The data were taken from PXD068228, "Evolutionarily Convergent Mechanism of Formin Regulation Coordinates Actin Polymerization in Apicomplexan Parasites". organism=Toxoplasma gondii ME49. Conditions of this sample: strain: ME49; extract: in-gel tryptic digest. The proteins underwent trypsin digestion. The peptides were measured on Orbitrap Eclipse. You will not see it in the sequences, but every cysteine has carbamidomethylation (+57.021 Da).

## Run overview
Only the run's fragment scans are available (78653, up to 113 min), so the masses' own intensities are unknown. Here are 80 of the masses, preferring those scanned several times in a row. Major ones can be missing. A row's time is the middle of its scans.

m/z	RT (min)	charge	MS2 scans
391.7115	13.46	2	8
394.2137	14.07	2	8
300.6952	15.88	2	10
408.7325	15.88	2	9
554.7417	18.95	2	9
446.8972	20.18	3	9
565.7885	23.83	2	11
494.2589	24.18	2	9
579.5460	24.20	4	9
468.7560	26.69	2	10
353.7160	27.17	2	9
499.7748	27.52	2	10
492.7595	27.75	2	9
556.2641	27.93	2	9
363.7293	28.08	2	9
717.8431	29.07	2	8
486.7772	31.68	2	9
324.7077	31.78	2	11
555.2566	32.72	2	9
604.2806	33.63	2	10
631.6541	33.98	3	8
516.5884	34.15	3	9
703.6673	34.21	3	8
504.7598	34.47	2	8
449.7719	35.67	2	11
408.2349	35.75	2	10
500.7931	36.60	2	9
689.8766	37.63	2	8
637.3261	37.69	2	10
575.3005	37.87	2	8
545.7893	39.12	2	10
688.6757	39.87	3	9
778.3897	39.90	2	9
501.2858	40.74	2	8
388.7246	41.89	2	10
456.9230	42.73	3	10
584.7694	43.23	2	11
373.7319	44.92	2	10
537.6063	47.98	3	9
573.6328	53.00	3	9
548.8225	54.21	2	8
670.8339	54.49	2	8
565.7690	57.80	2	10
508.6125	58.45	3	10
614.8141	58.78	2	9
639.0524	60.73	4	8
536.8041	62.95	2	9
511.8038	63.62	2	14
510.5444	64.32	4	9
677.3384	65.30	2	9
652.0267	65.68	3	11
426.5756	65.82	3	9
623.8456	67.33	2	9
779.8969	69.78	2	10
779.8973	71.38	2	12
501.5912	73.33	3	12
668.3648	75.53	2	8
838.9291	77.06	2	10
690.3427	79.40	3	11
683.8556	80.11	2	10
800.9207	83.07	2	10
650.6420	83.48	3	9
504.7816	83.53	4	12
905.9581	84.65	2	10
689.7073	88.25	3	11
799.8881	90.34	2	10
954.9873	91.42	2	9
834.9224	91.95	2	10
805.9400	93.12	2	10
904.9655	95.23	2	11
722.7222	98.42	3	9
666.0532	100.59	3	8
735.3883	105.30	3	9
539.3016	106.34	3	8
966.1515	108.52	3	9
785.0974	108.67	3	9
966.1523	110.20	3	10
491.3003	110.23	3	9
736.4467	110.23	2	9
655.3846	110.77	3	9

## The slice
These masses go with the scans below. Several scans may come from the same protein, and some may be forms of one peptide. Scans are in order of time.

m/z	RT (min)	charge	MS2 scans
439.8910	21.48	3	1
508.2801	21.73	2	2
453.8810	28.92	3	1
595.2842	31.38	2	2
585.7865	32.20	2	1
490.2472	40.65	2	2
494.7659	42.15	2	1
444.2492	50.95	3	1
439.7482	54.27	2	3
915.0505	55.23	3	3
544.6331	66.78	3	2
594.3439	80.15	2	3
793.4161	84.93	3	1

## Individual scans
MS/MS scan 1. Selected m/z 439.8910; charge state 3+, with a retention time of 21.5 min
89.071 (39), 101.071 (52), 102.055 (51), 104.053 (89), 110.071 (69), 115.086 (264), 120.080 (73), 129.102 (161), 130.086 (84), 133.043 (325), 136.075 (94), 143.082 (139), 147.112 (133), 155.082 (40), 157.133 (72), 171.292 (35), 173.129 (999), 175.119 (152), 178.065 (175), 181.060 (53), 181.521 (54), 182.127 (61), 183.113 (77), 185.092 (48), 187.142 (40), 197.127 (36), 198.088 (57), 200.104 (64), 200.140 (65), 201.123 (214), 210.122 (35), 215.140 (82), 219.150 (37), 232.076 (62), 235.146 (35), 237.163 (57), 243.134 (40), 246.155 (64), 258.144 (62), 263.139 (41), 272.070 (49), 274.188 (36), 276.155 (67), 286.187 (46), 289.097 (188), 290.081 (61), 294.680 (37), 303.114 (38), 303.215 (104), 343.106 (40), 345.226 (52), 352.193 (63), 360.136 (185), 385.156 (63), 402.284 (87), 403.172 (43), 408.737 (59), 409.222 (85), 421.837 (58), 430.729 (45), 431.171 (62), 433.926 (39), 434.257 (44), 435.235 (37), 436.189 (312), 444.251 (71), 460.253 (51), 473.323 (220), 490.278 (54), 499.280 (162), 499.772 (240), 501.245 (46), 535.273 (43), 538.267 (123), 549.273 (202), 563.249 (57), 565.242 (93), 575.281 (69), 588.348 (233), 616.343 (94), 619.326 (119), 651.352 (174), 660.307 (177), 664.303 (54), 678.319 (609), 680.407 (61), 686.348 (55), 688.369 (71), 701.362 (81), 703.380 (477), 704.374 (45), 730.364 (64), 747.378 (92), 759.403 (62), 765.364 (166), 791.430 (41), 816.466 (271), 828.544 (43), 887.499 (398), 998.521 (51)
Peptide call: AACQALDDAVRK 99%
Protein: Protein phosphatase 2C domain-containing protein (TGME49_202610, S8GEE0)
Fragment matches:
Imm-Q: 101.071
a2: 115.086
y1-H2O: 129.102
y1-NH3: 130.086
Imm-C(cam): 133.043
b2: 143.082
y1: 147.112
y4++: 237.163
y2-NH3: 286.187
y5++: 294.680
b3: 303.114
y2: 303.215
y6++: 352.193
ACQ internal: 360.136
y3: 402.284
y7++: 408.737
b4: 431.171
y8++: 444.251
y4: 473.323
y9-H2O++: 499.280
y9-NH3++: 499.772
y5: 588.348
y6-NH3: 686.348
y6: 703.380
y7: 816.466
y8: 887.499
y9-NH3: 998.521

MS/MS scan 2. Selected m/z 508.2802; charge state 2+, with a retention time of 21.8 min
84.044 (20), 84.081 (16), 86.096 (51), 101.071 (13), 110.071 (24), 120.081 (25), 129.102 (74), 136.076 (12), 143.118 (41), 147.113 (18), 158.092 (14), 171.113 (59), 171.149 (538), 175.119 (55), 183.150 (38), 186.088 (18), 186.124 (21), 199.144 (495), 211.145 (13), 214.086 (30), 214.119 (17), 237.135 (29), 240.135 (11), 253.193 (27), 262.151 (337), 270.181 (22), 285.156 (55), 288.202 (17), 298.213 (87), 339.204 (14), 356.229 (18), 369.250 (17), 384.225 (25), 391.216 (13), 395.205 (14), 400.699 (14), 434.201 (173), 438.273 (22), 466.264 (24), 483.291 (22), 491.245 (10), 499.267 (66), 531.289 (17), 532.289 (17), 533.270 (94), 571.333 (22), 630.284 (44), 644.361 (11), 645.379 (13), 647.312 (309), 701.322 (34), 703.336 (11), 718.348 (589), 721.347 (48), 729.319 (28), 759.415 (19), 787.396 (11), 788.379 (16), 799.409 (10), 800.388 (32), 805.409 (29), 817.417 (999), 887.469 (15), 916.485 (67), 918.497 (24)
Peptide call: VVVANVGDSR 99%
Protein: Protein phosphatase 2C domain-containing protein (TGME49_202610, S8GEE0)
Fragment matches:
VA-CO internal: 143.118
y1-NH3: 158.092
VA internal: 171.113
a2: 171.149
y1: 175.119
AN internal: 186.088
NV-CO internal: 186.124
b2: 199.144
NV internal: 214.119
y2: 262.151
VVA internal: 270.181
VAN internal: 285.156
b3: 298.213
b4: 369.250
VVAN internal: 384.225
y8-NH3++: 400.699
y4: 434.201
b5-NH3: 466.264
b5: 483.291
y5: 533.270
y6-NH3: 630.284
y6: 647.312
y7-NH3: 701.322
y7: 718.348
y8-H2O: 799.409
y8-NH3: 800.388
y8: 817.417
y9: 916.485

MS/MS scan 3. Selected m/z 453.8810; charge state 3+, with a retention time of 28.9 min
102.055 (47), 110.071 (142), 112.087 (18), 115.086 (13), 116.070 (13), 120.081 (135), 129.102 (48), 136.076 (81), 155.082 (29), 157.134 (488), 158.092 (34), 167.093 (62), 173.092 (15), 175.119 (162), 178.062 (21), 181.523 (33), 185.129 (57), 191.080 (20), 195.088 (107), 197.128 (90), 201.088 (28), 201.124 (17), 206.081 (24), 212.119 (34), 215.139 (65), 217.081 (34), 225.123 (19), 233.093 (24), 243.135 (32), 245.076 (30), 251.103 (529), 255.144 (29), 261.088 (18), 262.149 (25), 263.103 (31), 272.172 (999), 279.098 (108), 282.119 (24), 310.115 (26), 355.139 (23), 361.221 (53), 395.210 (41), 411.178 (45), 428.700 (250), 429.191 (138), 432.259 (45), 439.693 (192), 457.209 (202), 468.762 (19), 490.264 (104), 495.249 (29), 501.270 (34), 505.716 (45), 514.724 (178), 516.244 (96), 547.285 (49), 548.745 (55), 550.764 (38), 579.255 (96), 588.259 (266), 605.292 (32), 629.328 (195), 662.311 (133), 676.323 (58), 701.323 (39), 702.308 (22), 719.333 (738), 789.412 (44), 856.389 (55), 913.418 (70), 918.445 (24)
Peptide call: AIFDGHGGDEVSR 99%
Protein: Protein phosphatase 2C domain-containing protein (TGME49_202610, S8GEE0)
Fragment matches:
Imm-E: 102.055
Imm-H: 110.071
Imm-R-NH3: 112.087
Imm-F: 120.081
a2: 157.134
y1-NH3: 158.092
GH-CO internal: 167.093
y1: 175.119
b2: 185.129
GH internal: 195.088
DE-CO internal: 217.081
DE internal: 245.076
y2: 262.149
FD internal: 263.103
DGH internal: 310.115
y3: 361.221
y8++: 428.700
y9++: 457.209
y4: 490.264
y10-H2O++: 505.716
y10++: 514.724
y11-H2O++: 579.255
y11++: 588.259
y5: 605.292
y6: 662.311
y7-H2O: 701.323
y7-NH3: 702.308
y7: 719.333
y8: 856.389
y9: 913.418

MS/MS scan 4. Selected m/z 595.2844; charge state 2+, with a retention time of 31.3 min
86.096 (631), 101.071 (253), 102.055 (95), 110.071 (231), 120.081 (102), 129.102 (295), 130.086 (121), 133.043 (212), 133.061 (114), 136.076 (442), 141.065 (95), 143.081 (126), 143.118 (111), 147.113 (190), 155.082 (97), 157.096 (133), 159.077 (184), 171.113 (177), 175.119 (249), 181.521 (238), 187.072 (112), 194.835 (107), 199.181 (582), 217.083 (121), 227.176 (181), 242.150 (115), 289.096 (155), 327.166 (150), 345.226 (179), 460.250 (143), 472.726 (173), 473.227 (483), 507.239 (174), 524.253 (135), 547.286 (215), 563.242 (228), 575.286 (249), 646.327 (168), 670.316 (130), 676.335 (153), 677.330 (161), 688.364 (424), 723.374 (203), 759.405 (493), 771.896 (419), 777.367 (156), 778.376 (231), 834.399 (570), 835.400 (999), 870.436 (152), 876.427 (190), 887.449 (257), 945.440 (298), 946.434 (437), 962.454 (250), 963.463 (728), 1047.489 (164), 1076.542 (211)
Compared with scan 1, this peptide measures about 128.10 Da lighter. Shared peaks include that scan's b2. Shifted by that mass: scan 1's y2 to 175.119 (y1 here), y4 to 345.226 (y3 here), y5 to 460.250 (y4 here), y6 to 575.286 (y5 here), y7 to 688.364 (y6 here).
Peptide call: AACQALDDAVR 99%
Protein: Protein phosphatase 2C domain-containing protein (TGME49_202610, S8GEE0)
Fragment matches:
Imm-L/I: 86.096
Imm-Q: 101.071
Imm-C(cam): 133.043
b2: 143.081
y1: 175.119
y3: 345.226
y4: 460.250
y9++: 524.253
y5: 575.286
y6: 688.364
y7: 759.405
y8-NH3: 870.436
y8: 887.449
y9: 1047.489

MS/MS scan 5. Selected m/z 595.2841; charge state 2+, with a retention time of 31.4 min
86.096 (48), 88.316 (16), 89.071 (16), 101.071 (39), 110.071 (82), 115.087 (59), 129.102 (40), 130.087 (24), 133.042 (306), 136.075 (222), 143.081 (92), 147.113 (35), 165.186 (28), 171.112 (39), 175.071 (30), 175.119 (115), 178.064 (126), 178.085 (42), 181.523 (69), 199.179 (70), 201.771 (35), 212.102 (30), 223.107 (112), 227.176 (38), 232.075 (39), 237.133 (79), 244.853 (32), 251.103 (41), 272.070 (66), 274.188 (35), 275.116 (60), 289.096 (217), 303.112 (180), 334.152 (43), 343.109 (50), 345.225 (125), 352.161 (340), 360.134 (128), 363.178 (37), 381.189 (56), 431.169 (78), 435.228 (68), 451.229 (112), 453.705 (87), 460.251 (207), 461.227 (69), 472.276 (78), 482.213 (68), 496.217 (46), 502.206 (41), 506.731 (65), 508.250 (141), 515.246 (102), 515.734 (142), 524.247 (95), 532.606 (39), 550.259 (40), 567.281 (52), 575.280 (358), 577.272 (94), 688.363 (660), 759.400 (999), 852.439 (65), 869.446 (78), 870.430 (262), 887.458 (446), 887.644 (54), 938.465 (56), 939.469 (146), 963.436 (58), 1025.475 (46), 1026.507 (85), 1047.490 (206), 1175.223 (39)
The same precursor as scan 4 and at about the same time. The peaks in common include scan 4's y3, y4, y5, y6, y7, y8, y9 and y9++.
Peptide call: AACQALDDAVR 99%
Protein: Protein phosphatase 2C domain-containing protein (TGME49_202610, S8GEE0)
Fragment matches:
Imm-L/I: 86.096
Imm-Q: 101.071
a2: 115.087
Imm-C(cam): 133.042
b2: 143.081
AV internal: 171.112
y1: 175.119
AC internal: 232.075
y2: 274.188
a3: 275.116
CQ internal: 289.096
b3: 303.112
y3: 345.225
ACQ internal: 360.134
b4: 431.169
y8-H2O++: 435.228
y4: 460.251
b5: 502.206
y9-H2O++: 515.246
y9-NH3++: 515.734
y9++: 524.247
y5: 575.280
y6: 688.363
y7: 759.400
y8-H2O: 869.446
y8-NH3: 870.430
y8: 887.458
y9: 1047.490

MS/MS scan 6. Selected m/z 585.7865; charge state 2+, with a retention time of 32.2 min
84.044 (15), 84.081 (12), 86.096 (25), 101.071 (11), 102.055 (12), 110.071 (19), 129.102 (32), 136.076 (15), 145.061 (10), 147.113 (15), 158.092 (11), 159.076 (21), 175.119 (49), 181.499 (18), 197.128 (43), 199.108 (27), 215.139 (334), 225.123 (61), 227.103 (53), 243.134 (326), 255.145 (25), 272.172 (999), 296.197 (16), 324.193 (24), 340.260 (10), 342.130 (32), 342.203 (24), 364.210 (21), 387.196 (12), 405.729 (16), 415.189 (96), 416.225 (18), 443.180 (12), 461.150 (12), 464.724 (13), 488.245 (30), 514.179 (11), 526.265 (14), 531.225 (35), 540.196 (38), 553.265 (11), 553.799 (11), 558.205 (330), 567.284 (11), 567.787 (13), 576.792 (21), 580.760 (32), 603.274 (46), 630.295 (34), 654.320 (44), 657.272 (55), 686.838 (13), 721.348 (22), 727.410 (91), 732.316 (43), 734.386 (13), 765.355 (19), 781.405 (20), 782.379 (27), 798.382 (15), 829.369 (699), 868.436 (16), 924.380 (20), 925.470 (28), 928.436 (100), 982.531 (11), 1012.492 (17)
Peptide call: EIVPEDTDPR 99%
Protein: Protein phosphatase 2C domain-containing protein (TGME49_202610, S8GEE0)
Fragment matches:
Imm-E-H2O: 84.044
Imm-L/I: 86.096
a1: 102.055
y1-NH3: 158.092
y1: 175.119
VP internal: 197.128
PE-CO internal: 199.108
a2: 215.139
b2-H2O: 225.123
PE internal: 227.103
b2: 243.134
y2-NH3: 255.145
y2: 272.172
b3-H2O: 324.193
PED internal: 342.130
b3: 342.203
y3: 387.196
y7++: 415.189
PEDT internal: 443.180
EDTD internal: 461.150
y8++: 464.724
y4: 488.245
PEDTD internal: 558.205
y5: 603.274
y6: 732.316
y7: 829.369
y8: 928.436

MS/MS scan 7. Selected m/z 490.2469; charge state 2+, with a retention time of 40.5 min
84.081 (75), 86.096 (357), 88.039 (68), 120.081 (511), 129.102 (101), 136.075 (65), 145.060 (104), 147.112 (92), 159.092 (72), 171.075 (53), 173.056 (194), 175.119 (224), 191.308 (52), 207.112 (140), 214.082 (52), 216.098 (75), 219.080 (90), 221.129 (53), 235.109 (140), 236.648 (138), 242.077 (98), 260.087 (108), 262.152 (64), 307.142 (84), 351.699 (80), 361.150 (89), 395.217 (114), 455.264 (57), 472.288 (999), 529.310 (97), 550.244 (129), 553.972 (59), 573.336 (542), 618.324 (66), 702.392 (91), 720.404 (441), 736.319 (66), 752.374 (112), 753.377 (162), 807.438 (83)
Peptide call: DGSFTPLSR 99%
Protein: Protein phosphatase 2C domain-containing protein (TGME49_202610, S8GEE0)
Fragment matches:
Imm-L/I: 86.096
a1: 88.039
Imm-F: 120.081
a2: 145.060
b2: 173.056
y1: 175.119
SF-CO internal: 207.112
SF internal: 235.109
y4++: 236.648
b3-H2O: 242.077
b3: 260.087
y2: 262.152
y6-H2O++: 351.699
y7-H2O++: 395.217
y4-NH3: 455.264
y4: 472.288
y5: 573.336
y6-H2O: 702.392
y6: 720.404
y7: 807.438

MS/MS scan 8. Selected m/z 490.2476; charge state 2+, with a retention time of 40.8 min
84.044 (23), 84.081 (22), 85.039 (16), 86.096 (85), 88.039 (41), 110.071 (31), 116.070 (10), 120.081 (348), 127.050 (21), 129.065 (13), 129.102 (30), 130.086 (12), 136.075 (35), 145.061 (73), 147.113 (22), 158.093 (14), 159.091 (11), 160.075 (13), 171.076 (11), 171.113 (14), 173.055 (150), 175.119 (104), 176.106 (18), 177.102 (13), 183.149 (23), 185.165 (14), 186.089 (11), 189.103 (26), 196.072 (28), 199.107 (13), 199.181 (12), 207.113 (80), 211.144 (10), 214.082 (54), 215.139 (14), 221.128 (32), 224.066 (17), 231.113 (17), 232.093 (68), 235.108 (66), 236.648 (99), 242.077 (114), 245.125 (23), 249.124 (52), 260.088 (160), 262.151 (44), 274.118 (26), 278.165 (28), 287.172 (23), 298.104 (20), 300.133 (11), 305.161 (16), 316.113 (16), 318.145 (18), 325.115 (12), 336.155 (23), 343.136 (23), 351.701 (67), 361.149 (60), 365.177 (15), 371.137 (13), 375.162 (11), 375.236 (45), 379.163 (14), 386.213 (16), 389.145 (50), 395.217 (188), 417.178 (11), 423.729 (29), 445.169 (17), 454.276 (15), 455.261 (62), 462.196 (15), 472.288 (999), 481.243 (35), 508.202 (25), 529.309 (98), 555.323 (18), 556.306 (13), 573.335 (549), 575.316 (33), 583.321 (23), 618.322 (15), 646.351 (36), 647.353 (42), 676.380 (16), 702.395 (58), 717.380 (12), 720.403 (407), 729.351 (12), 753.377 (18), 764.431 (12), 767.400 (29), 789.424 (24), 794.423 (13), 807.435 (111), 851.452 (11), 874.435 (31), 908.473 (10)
Same precursor as scan 7 and at about the same time. Recurring here: that scan's b3, y1, y2, y4, y4++, y5, y6 and y7.
Peptide call: DGSFTPLSR 99%
Protein: Protein phosphatase 2C domain-containing protein (TGME49_202610, S8GEE0)
Fragment matches:
Imm-L/I: 86.096
a1: 88.039
Imm-F: 120.081
a2: 145.061
y1-NH3: 158.093
TP-CO internal: 171.113
b2: 173.055
y1: 175.119
PL-CO internal: 183.149
TP internal: 199.107
SF-CO internal: 207.113
PL internal: 211.144
FT-CO internal: 221.128
FT-H2O internal: 231.113
a3: 232.093
SF internal: 235.108
y4++: 236.648
b3-H2O: 242.077
y2-NH3: 245.125
FT internal: 249.124
b3: 260.088
y2: 262.151
y5-H2O++: 278.165
y5++: 287.172
SFT-H2O internal: 318.145
SFT internal: 336.155
y6-H2O++: 351.701
y3: 375.236
b4-H2O: 389.145
y7-H2O++: 395.217
y8-H2O++: 423.729
y4-H2O: 454.276
y4-NH3: 455.261
y4: 472.288
prec-H2O++: 481.243
b5: 508.202
y5-H2O: 555.323
y5-NH3: 556.306
y5: 573.335
y6-H2O: 702.395
y6: 720.403
y7-H2O: 789.424
y7: 807.435

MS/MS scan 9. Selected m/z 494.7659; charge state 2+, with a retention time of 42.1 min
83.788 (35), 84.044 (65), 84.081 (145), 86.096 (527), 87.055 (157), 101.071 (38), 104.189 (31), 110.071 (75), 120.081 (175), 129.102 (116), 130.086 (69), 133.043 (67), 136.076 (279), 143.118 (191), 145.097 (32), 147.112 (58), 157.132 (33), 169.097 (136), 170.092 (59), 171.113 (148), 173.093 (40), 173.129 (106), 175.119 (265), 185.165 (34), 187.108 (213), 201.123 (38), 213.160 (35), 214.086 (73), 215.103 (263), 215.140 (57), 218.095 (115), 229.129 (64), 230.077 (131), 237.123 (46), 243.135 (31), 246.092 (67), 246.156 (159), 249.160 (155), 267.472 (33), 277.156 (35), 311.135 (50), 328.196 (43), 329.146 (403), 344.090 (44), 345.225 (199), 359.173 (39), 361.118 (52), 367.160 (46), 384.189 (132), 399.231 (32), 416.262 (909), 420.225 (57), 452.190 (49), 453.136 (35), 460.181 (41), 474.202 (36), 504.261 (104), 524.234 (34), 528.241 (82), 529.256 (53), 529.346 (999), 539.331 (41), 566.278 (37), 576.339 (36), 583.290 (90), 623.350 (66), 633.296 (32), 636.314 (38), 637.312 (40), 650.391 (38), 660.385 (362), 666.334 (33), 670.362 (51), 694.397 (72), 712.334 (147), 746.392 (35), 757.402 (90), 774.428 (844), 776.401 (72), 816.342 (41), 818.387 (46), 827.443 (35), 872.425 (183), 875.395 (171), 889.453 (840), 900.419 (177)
Peptide call: VDNMLAVAR 99%
Protein: Protein phosphatase 2C domain-containing protein (TGME49_202610, S8GEE0)
Fragment matches:
Imm-L/I: 86.096
Imm-N: 87.055
AV-CO internal: 143.118
AV internal: 171.113
y1: 175.119
a2: 187.108
b2: 215.103
NM-CO internal: 218.095
y2-NH3: 229.129
DN internal: 230.077
NM internal: 246.092
y2: 246.156
b3-H2O: 311.135
y3-NH3: 328.196
b3: 329.146
y3: 345.225
NML internal: 359.173
DNM internal: 361.118
y4-NH3: 399.231
y4: 416.262
DNML internal: 474.202
y5: 529.346
y6: 660.385
y7-NH3: 757.402
y7: 774.428
y8-NH3: 872.425
y8: 889.453

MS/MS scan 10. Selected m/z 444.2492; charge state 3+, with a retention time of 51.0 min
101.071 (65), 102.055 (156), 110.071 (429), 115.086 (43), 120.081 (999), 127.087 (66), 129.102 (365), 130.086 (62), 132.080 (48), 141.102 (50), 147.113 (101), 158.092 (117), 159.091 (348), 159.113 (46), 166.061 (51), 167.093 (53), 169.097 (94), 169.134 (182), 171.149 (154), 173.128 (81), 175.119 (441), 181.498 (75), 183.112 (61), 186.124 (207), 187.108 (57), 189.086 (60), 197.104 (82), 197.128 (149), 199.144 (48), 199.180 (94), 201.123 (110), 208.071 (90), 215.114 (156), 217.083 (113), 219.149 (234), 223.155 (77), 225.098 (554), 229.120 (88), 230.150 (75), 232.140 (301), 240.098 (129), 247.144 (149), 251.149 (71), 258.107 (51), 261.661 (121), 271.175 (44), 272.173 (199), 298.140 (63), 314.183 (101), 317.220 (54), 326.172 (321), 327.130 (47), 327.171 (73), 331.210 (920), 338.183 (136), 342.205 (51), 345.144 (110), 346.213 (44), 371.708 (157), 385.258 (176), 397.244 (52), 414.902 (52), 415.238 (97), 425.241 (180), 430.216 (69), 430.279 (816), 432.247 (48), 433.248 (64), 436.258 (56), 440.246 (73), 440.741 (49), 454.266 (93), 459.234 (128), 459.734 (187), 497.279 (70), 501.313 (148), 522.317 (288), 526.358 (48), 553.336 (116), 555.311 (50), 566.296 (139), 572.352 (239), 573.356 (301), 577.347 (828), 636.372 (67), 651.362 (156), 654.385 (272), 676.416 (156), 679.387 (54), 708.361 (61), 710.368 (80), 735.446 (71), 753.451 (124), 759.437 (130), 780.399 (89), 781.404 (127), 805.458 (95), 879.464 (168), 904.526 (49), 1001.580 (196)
Peptide call: VTEPVEVFVVGR 99%
Protein: Protein phosphatase 2C domain-containing protein (TGME49_202610, S8GEE0)
Fragment matches:
Imm-E: 102.055
Imm-F: 120.081
y1-NH3: 158.092
a2: 173.128
y1: 175.119
b2-H2O: 183.112
b2: 201.123
y2-NH3: 215.114
y2: 232.140
y3-NH3: 314.183
EPV internal: 326.172
y3: 331.210
VFV internal: 346.213
PVEV internal: 425.241
y4: 430.279
y5: 577.347
y6: 676.416
y7: 805.458
y8: 904.526
y9: 1001.580
Likely also present: SHILDIEHLPR [z=3] - b2 225.098, y2 272.173, b3 338.183, y3 385.258, y4 522.317, b5 566.296, y5 651.362, y7 879.464

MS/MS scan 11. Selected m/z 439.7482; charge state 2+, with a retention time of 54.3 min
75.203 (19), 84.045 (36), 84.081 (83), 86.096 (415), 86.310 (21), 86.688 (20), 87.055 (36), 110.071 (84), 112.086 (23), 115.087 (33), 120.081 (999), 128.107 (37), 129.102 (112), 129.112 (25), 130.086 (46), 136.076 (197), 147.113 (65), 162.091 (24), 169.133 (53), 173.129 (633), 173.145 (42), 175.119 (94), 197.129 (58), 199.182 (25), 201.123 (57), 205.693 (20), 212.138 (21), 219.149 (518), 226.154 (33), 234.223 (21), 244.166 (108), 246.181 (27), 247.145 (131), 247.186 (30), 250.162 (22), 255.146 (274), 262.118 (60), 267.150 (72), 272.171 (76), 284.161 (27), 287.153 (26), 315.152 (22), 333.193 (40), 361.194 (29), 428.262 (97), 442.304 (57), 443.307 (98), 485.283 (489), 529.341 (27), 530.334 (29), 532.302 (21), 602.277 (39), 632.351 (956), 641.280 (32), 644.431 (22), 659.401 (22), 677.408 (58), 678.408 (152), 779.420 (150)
Peptide call: VFFGGVPR 99%
Protein: Protein phosphatase 2C domain-containing protein (TGME49_202610, S8GEE0)
Fragment matches:
Imm-R-NH3: 112.086
Imm-F: 120.081
Imm-R: 129.112
VP-CO internal: 169.133
y1: 175.119
VP internal: 197.129
a2: 219.149
b2: 247.145
y2-NH3: 255.146
FGG internal: 262.118
y2: 272.171
y4: 428.262
y5: 485.283
y6: 632.351
y7: 779.420

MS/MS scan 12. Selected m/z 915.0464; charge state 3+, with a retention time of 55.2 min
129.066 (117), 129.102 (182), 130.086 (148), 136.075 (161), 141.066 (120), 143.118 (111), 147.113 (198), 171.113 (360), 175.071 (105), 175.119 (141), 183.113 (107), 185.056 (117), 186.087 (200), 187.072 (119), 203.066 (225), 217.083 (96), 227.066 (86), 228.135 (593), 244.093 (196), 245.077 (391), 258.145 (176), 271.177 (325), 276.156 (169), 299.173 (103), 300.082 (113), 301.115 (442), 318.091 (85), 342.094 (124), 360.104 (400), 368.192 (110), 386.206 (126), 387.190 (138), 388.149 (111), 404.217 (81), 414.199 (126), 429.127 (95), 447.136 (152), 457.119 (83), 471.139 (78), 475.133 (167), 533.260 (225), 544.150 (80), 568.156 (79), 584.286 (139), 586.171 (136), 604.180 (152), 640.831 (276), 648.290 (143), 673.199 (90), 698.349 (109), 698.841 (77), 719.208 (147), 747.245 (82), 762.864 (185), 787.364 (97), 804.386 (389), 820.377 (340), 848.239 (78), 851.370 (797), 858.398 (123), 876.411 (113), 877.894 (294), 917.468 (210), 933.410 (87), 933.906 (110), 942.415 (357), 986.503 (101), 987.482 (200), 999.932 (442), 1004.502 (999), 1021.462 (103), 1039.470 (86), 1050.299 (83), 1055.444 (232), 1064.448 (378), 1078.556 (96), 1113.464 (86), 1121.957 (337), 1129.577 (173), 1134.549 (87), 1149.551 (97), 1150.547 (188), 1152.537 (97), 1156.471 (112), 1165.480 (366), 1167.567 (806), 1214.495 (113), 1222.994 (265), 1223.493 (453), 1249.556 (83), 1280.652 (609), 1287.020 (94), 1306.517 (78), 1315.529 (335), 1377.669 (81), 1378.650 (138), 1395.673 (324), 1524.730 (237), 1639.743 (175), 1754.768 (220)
Peptide call: IGGADSDEDEDDEDLYSIRDEQEK 99%
Protein: Protein phosphatase 2C domain-containing protein (TGME49_202610, S8GEE0)
Fragment matches:
GA internal: 129.066
y1-H2O: 129.102
y1-NH3: 130.086
Imm-Y: 136.075
a2: 143.118
y1: 147.113
b2: 171.113
DS-CO internal: 175.071
DS-H2O internal: 185.056
GGA internal: 186.087
AD internal: 187.072
DS internal: 203.066
DE-CO internal: 217.083
DE-H2O internal: 227.066
b3: 228.135
GAD internal: 244.093
DE internal: 245.077
y2-H2O: 258.145
a4: 271.177
y2: 276.156
b4: 299.173
DSD-H2O internal: 300.082
GGAD internal: 301.115
DSD internal: 318.091
DED-H2O internal: 342.094
DED internal: 360.104
y3-H2O: 386.206
y3-NH3: 387.190
y3: 404.217
b5: 414.199
DSDE internal: 447.136
DEDD internal: 475.133
y4: 533.260
y9++: 584.286
y10++: 640.831
y5: 648.290
y11++: 698.349
y12++: 762.864
y6-NH3: 787.364
y6: 804.386
y13++: 820.377
y14++: 877.894
y7: 917.468
y15-H2O++: 933.410
y15-NH3++: 933.906
y15++: 942.415
y8-H2O: 986.503
y8-NH3: 987.482
y16++: 999.932
y8: 1004.502
y17-H2O++: 1055.444
y17++: 1064.448
y18-NH3++: 1113.464
y18++: 1121.957
y9-H2O: 1149.551
y9-NH3: 1150.547
y19-H2O++: 1156.471
y19++: 1165.480
y9: 1167.567
y20-NH3++: 1214.495
y20++: 1222.994
y20++ M+1: 1223.493
y10: 1280.652
y22++: 1287.020
y23-H2O++: 1306.517
y23++: 1315.529
y11-H2O: 1377.669
y11-NH3: 1378.650
y11: 1395.673
y12: 1524.730
y13: 1639.743
y14: 1754.768

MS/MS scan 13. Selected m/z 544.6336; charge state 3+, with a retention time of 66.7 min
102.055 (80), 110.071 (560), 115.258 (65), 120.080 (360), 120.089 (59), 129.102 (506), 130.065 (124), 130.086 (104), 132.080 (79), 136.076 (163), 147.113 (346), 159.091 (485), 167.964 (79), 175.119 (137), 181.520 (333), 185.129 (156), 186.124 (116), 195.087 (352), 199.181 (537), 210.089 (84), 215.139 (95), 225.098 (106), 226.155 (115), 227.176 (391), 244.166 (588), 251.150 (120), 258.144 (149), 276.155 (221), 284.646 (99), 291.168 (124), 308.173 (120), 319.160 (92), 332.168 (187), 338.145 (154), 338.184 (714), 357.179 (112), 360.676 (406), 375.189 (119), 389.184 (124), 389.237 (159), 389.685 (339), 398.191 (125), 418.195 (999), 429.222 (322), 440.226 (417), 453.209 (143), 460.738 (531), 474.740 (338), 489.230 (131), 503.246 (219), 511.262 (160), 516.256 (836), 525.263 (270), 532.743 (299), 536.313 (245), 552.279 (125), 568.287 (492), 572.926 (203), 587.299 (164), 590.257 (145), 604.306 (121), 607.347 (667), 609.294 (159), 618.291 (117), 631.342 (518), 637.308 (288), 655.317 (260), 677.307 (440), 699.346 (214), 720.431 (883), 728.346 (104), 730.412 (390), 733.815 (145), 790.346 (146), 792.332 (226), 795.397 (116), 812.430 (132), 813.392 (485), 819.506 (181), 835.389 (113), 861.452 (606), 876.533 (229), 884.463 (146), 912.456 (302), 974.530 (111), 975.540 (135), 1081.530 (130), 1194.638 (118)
Peptide call: RAPDAGSTGVIAFIEK 90%
Protein: Protein phosphatase 2C domain-containing protein (TGME49_202610, S8GEE0)
Fragment matches:
Imm-E: 102.055
Imm-F: 120.080
y1-H2O: 129.102
y1-NH3: 130.086
y1: 147.113
y2-H2O: 258.144
y2: 276.155
b6++: 284.646
b3-NH3: 308.173
b7-H2O++: 319.160
y3: 389.237
b9-H2O++: 398.191
b4: 440.226
b5: 511.262
y4: 536.313
b6: 568.287
y5: 607.347
b7-H2O: 637.308
b7: 655.317
y6: 720.431
b9: 813.392
y7: 819.506
y8: 876.533
a10: 884.463
b10: 912.456
Likely also present: RGNTPHDGITWIAEHLADTDSGKDSHDYR [z=6] - y1 175.119, y2 338.184, b4 429.222, y3 453.209, y5 677.307, y6 792.332, b8 835.389

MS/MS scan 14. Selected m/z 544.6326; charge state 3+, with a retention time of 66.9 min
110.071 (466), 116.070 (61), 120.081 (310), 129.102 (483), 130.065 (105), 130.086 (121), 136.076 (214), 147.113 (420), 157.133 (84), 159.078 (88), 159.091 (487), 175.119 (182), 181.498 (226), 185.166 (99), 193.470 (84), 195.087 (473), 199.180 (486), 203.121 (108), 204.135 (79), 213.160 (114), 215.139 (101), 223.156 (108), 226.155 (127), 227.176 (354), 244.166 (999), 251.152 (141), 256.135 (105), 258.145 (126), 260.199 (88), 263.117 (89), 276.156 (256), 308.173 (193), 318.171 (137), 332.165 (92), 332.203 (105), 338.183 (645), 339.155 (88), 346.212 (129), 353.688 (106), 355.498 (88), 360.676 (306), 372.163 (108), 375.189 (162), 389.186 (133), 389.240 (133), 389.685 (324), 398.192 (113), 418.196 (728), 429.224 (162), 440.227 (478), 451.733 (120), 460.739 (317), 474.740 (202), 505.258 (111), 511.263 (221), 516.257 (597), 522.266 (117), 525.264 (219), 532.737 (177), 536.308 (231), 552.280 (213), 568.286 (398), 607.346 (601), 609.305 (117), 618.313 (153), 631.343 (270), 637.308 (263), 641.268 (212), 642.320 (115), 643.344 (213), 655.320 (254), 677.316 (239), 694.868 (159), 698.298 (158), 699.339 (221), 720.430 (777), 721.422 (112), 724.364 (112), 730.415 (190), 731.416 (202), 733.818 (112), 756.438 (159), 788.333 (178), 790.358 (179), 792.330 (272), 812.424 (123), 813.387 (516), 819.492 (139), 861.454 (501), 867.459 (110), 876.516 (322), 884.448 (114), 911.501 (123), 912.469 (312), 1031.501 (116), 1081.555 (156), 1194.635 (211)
The same precursor as scan 13 and at about the same time. Recurring here: that scan's y1, y2, y3, y4, y5, y6, y7 and y8.
Peptide call: RAPDAGSTGVIAFIEK 99%
Protein: Protein phosphatase 2C domain-containing protein (TGME49_202610, S8GEE0)
Fragment matches:
Imm-F: 120.081
y1-H2O: 129.102
y1-NH3: 130.086
y1: 147.113
b5++: 256.135
y2-H2O: 258.145
y2: 276.156
b3-NH3: 308.173
y3: 389.240
b9-H2O++: 398.192
b4: 440.227
b5: 511.263
y4: 536.308
b6: 568.286
y5: 607.346
b7-H2O: 637.308
b7: 655.320
y6: 720.430
b9: 813.387
y7: 819.492
y8: 876.516

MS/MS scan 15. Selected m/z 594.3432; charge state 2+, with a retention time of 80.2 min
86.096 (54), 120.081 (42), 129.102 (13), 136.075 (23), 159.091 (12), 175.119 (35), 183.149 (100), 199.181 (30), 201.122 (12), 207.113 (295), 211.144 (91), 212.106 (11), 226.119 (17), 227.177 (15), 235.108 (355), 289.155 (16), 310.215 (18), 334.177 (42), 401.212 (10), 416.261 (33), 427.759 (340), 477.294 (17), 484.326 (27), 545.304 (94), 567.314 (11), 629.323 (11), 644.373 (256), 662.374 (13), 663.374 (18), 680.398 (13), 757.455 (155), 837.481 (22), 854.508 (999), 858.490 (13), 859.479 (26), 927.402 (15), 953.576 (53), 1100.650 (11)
Peptide call: SFVPLVEQLR 99%
Protein: Protein phosphatase 2C domain-containing protein (TGME49_202610, S8GEE0)
Fragment matches:
Imm-L/I: 86.096
Imm-F: 120.081
y1: 175.119
PL-CO internal: 183.149
a2: 207.113
PL internal: 211.144
b2: 235.108
VPL internal: 310.215
b3: 334.177
y3: 416.261
y7++: 427.759
y8++: 477.294
y4: 545.304
PLVEQ internal: 567.314
y5: 644.373
PLVEQL internal: 680.398
y6: 757.455
y7-NH3: 837.481
y7: 854.508
y8: 953.576
y9: 1100.650

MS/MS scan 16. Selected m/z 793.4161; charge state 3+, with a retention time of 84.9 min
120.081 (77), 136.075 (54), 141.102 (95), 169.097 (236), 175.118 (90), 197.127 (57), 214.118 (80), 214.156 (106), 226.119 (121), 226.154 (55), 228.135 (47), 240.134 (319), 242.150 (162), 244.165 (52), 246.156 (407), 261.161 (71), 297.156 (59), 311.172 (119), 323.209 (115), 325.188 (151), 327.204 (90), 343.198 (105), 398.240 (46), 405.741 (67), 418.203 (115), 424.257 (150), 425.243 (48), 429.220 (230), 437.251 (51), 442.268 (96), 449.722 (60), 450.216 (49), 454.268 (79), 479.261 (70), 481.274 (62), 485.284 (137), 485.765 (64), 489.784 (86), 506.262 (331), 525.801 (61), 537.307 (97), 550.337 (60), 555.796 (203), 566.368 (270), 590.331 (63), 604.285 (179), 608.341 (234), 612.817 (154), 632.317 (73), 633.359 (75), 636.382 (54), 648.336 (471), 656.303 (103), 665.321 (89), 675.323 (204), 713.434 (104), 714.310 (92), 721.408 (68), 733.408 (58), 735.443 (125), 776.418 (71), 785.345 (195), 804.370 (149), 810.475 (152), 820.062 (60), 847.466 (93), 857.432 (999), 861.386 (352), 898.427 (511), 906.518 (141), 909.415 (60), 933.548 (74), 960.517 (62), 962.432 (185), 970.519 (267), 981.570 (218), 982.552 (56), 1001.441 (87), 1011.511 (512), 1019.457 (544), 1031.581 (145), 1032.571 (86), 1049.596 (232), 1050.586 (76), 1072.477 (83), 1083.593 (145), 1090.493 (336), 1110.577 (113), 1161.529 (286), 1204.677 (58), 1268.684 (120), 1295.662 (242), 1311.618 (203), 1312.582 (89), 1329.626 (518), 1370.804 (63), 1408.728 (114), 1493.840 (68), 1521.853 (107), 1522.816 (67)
Peptide call: RPTDEDAILVNAILPQM(ox)PNVR 90%
Protein: Protein phosphatase 2C domain-containing protein (TGME49_202610, S8GEE0)
Fragment matches:
y1: 175.118
PNV internal: 311.172
LVN internal: 327.204
LVNA internal: 398.240
y7++: 429.220
b8++: 449.722
y4: 485.284
y8++: 485.765
b9++: 506.262
b10++: 555.796
b11++: 612.817
y5: 632.317
b12++: 648.336
b6: 714.310
b7: 785.345
y7: 857.432
b8: 898.427
y8-CH4SO: 906.518
y8: 970.519
b9: 1011.511
y9: 1083.593
b10: 1110.577
y11-CH4SO: 1204.677
y11: 1268.684
b12: 1295.662
b13: 1408.728
a14: 1493.840
b14: 1521.853
Likely also present: QLTVPTLGPAAPAAAGTGEAWGDAR [z=3] - b2 242.150, y2 246.156, b3 343.198, y4 418.203, b4 442.268, y5 604.285, y6 675.323, y7 804.370, b8 810.475, y8 861.386, y9 962.432, y10 1019.457, b11 1049.596, y11 1090.493, y12 1161.529, y14 1329.626

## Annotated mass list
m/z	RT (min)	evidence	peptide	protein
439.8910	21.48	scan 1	AACQALDDAVRK	Protein phosphatase 2C domain-containing protein (S8GEE0)
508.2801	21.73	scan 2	VVVANVGDSR	Protein phosphatase 2C domain-containing protein (S8GEE0)
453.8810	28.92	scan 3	AIFDGHGGDEVSR	Protein phosphatase 2C domain-containing protein (S8GEE0)
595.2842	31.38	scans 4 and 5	AACQALDDAVR	Protein phosphatase 2C domain-containing protein (S8GEE0)
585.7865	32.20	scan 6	EIVPEDTDPR	Protein phosphatase 2C domain-containing protein (S8GEE0)
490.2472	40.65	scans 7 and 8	DGSFTPLSR	Protein phosphatase 2C domain-containing protein (S8GEE0)
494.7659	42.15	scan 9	VDNMLAVAR	Protein phosphatase 2C domain-containing protein (S8GEE0)
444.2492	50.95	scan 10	VTEPVEVFVVGR	Protein phosphatase 2C domain-containing protein (S8GEE0)
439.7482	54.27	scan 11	VFFGGVPR	Protein phosphatase 2C domain-containing protein (S8GEE0)
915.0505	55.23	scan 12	IGGADSDEDEDDEDLYSIRDEQEK	Protein phosphatase 2C domain-containing protein (S8GEE0)
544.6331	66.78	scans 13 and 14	RAPDAGSTGVIAFIEK	Protein phosphatase 2C domain-containing protein (S8GEE0)
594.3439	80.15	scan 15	SFVPLVEQLR	Protein phosphatase 2C domain-containing protein (S8GEE0)
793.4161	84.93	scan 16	RPTDEDAILVNAILPQM(ox)PNVR	Protein phosphatase 2C domain-containing protein (S8GEE0)

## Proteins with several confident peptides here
- Scans 1, 2, 3, 4, 5, 6, 7, 8, 9, 10, 11, 12, 13, 14, 15 and 16: 13 peptides of Protein phosphatase 2C domain-containing protein (TGME49_202610, S8GEE0). These scans cover residues 429-452, 473-493, 496-508, 531-542, 547-594, 645-654, 661-669 and 689-705 of its 852 residues.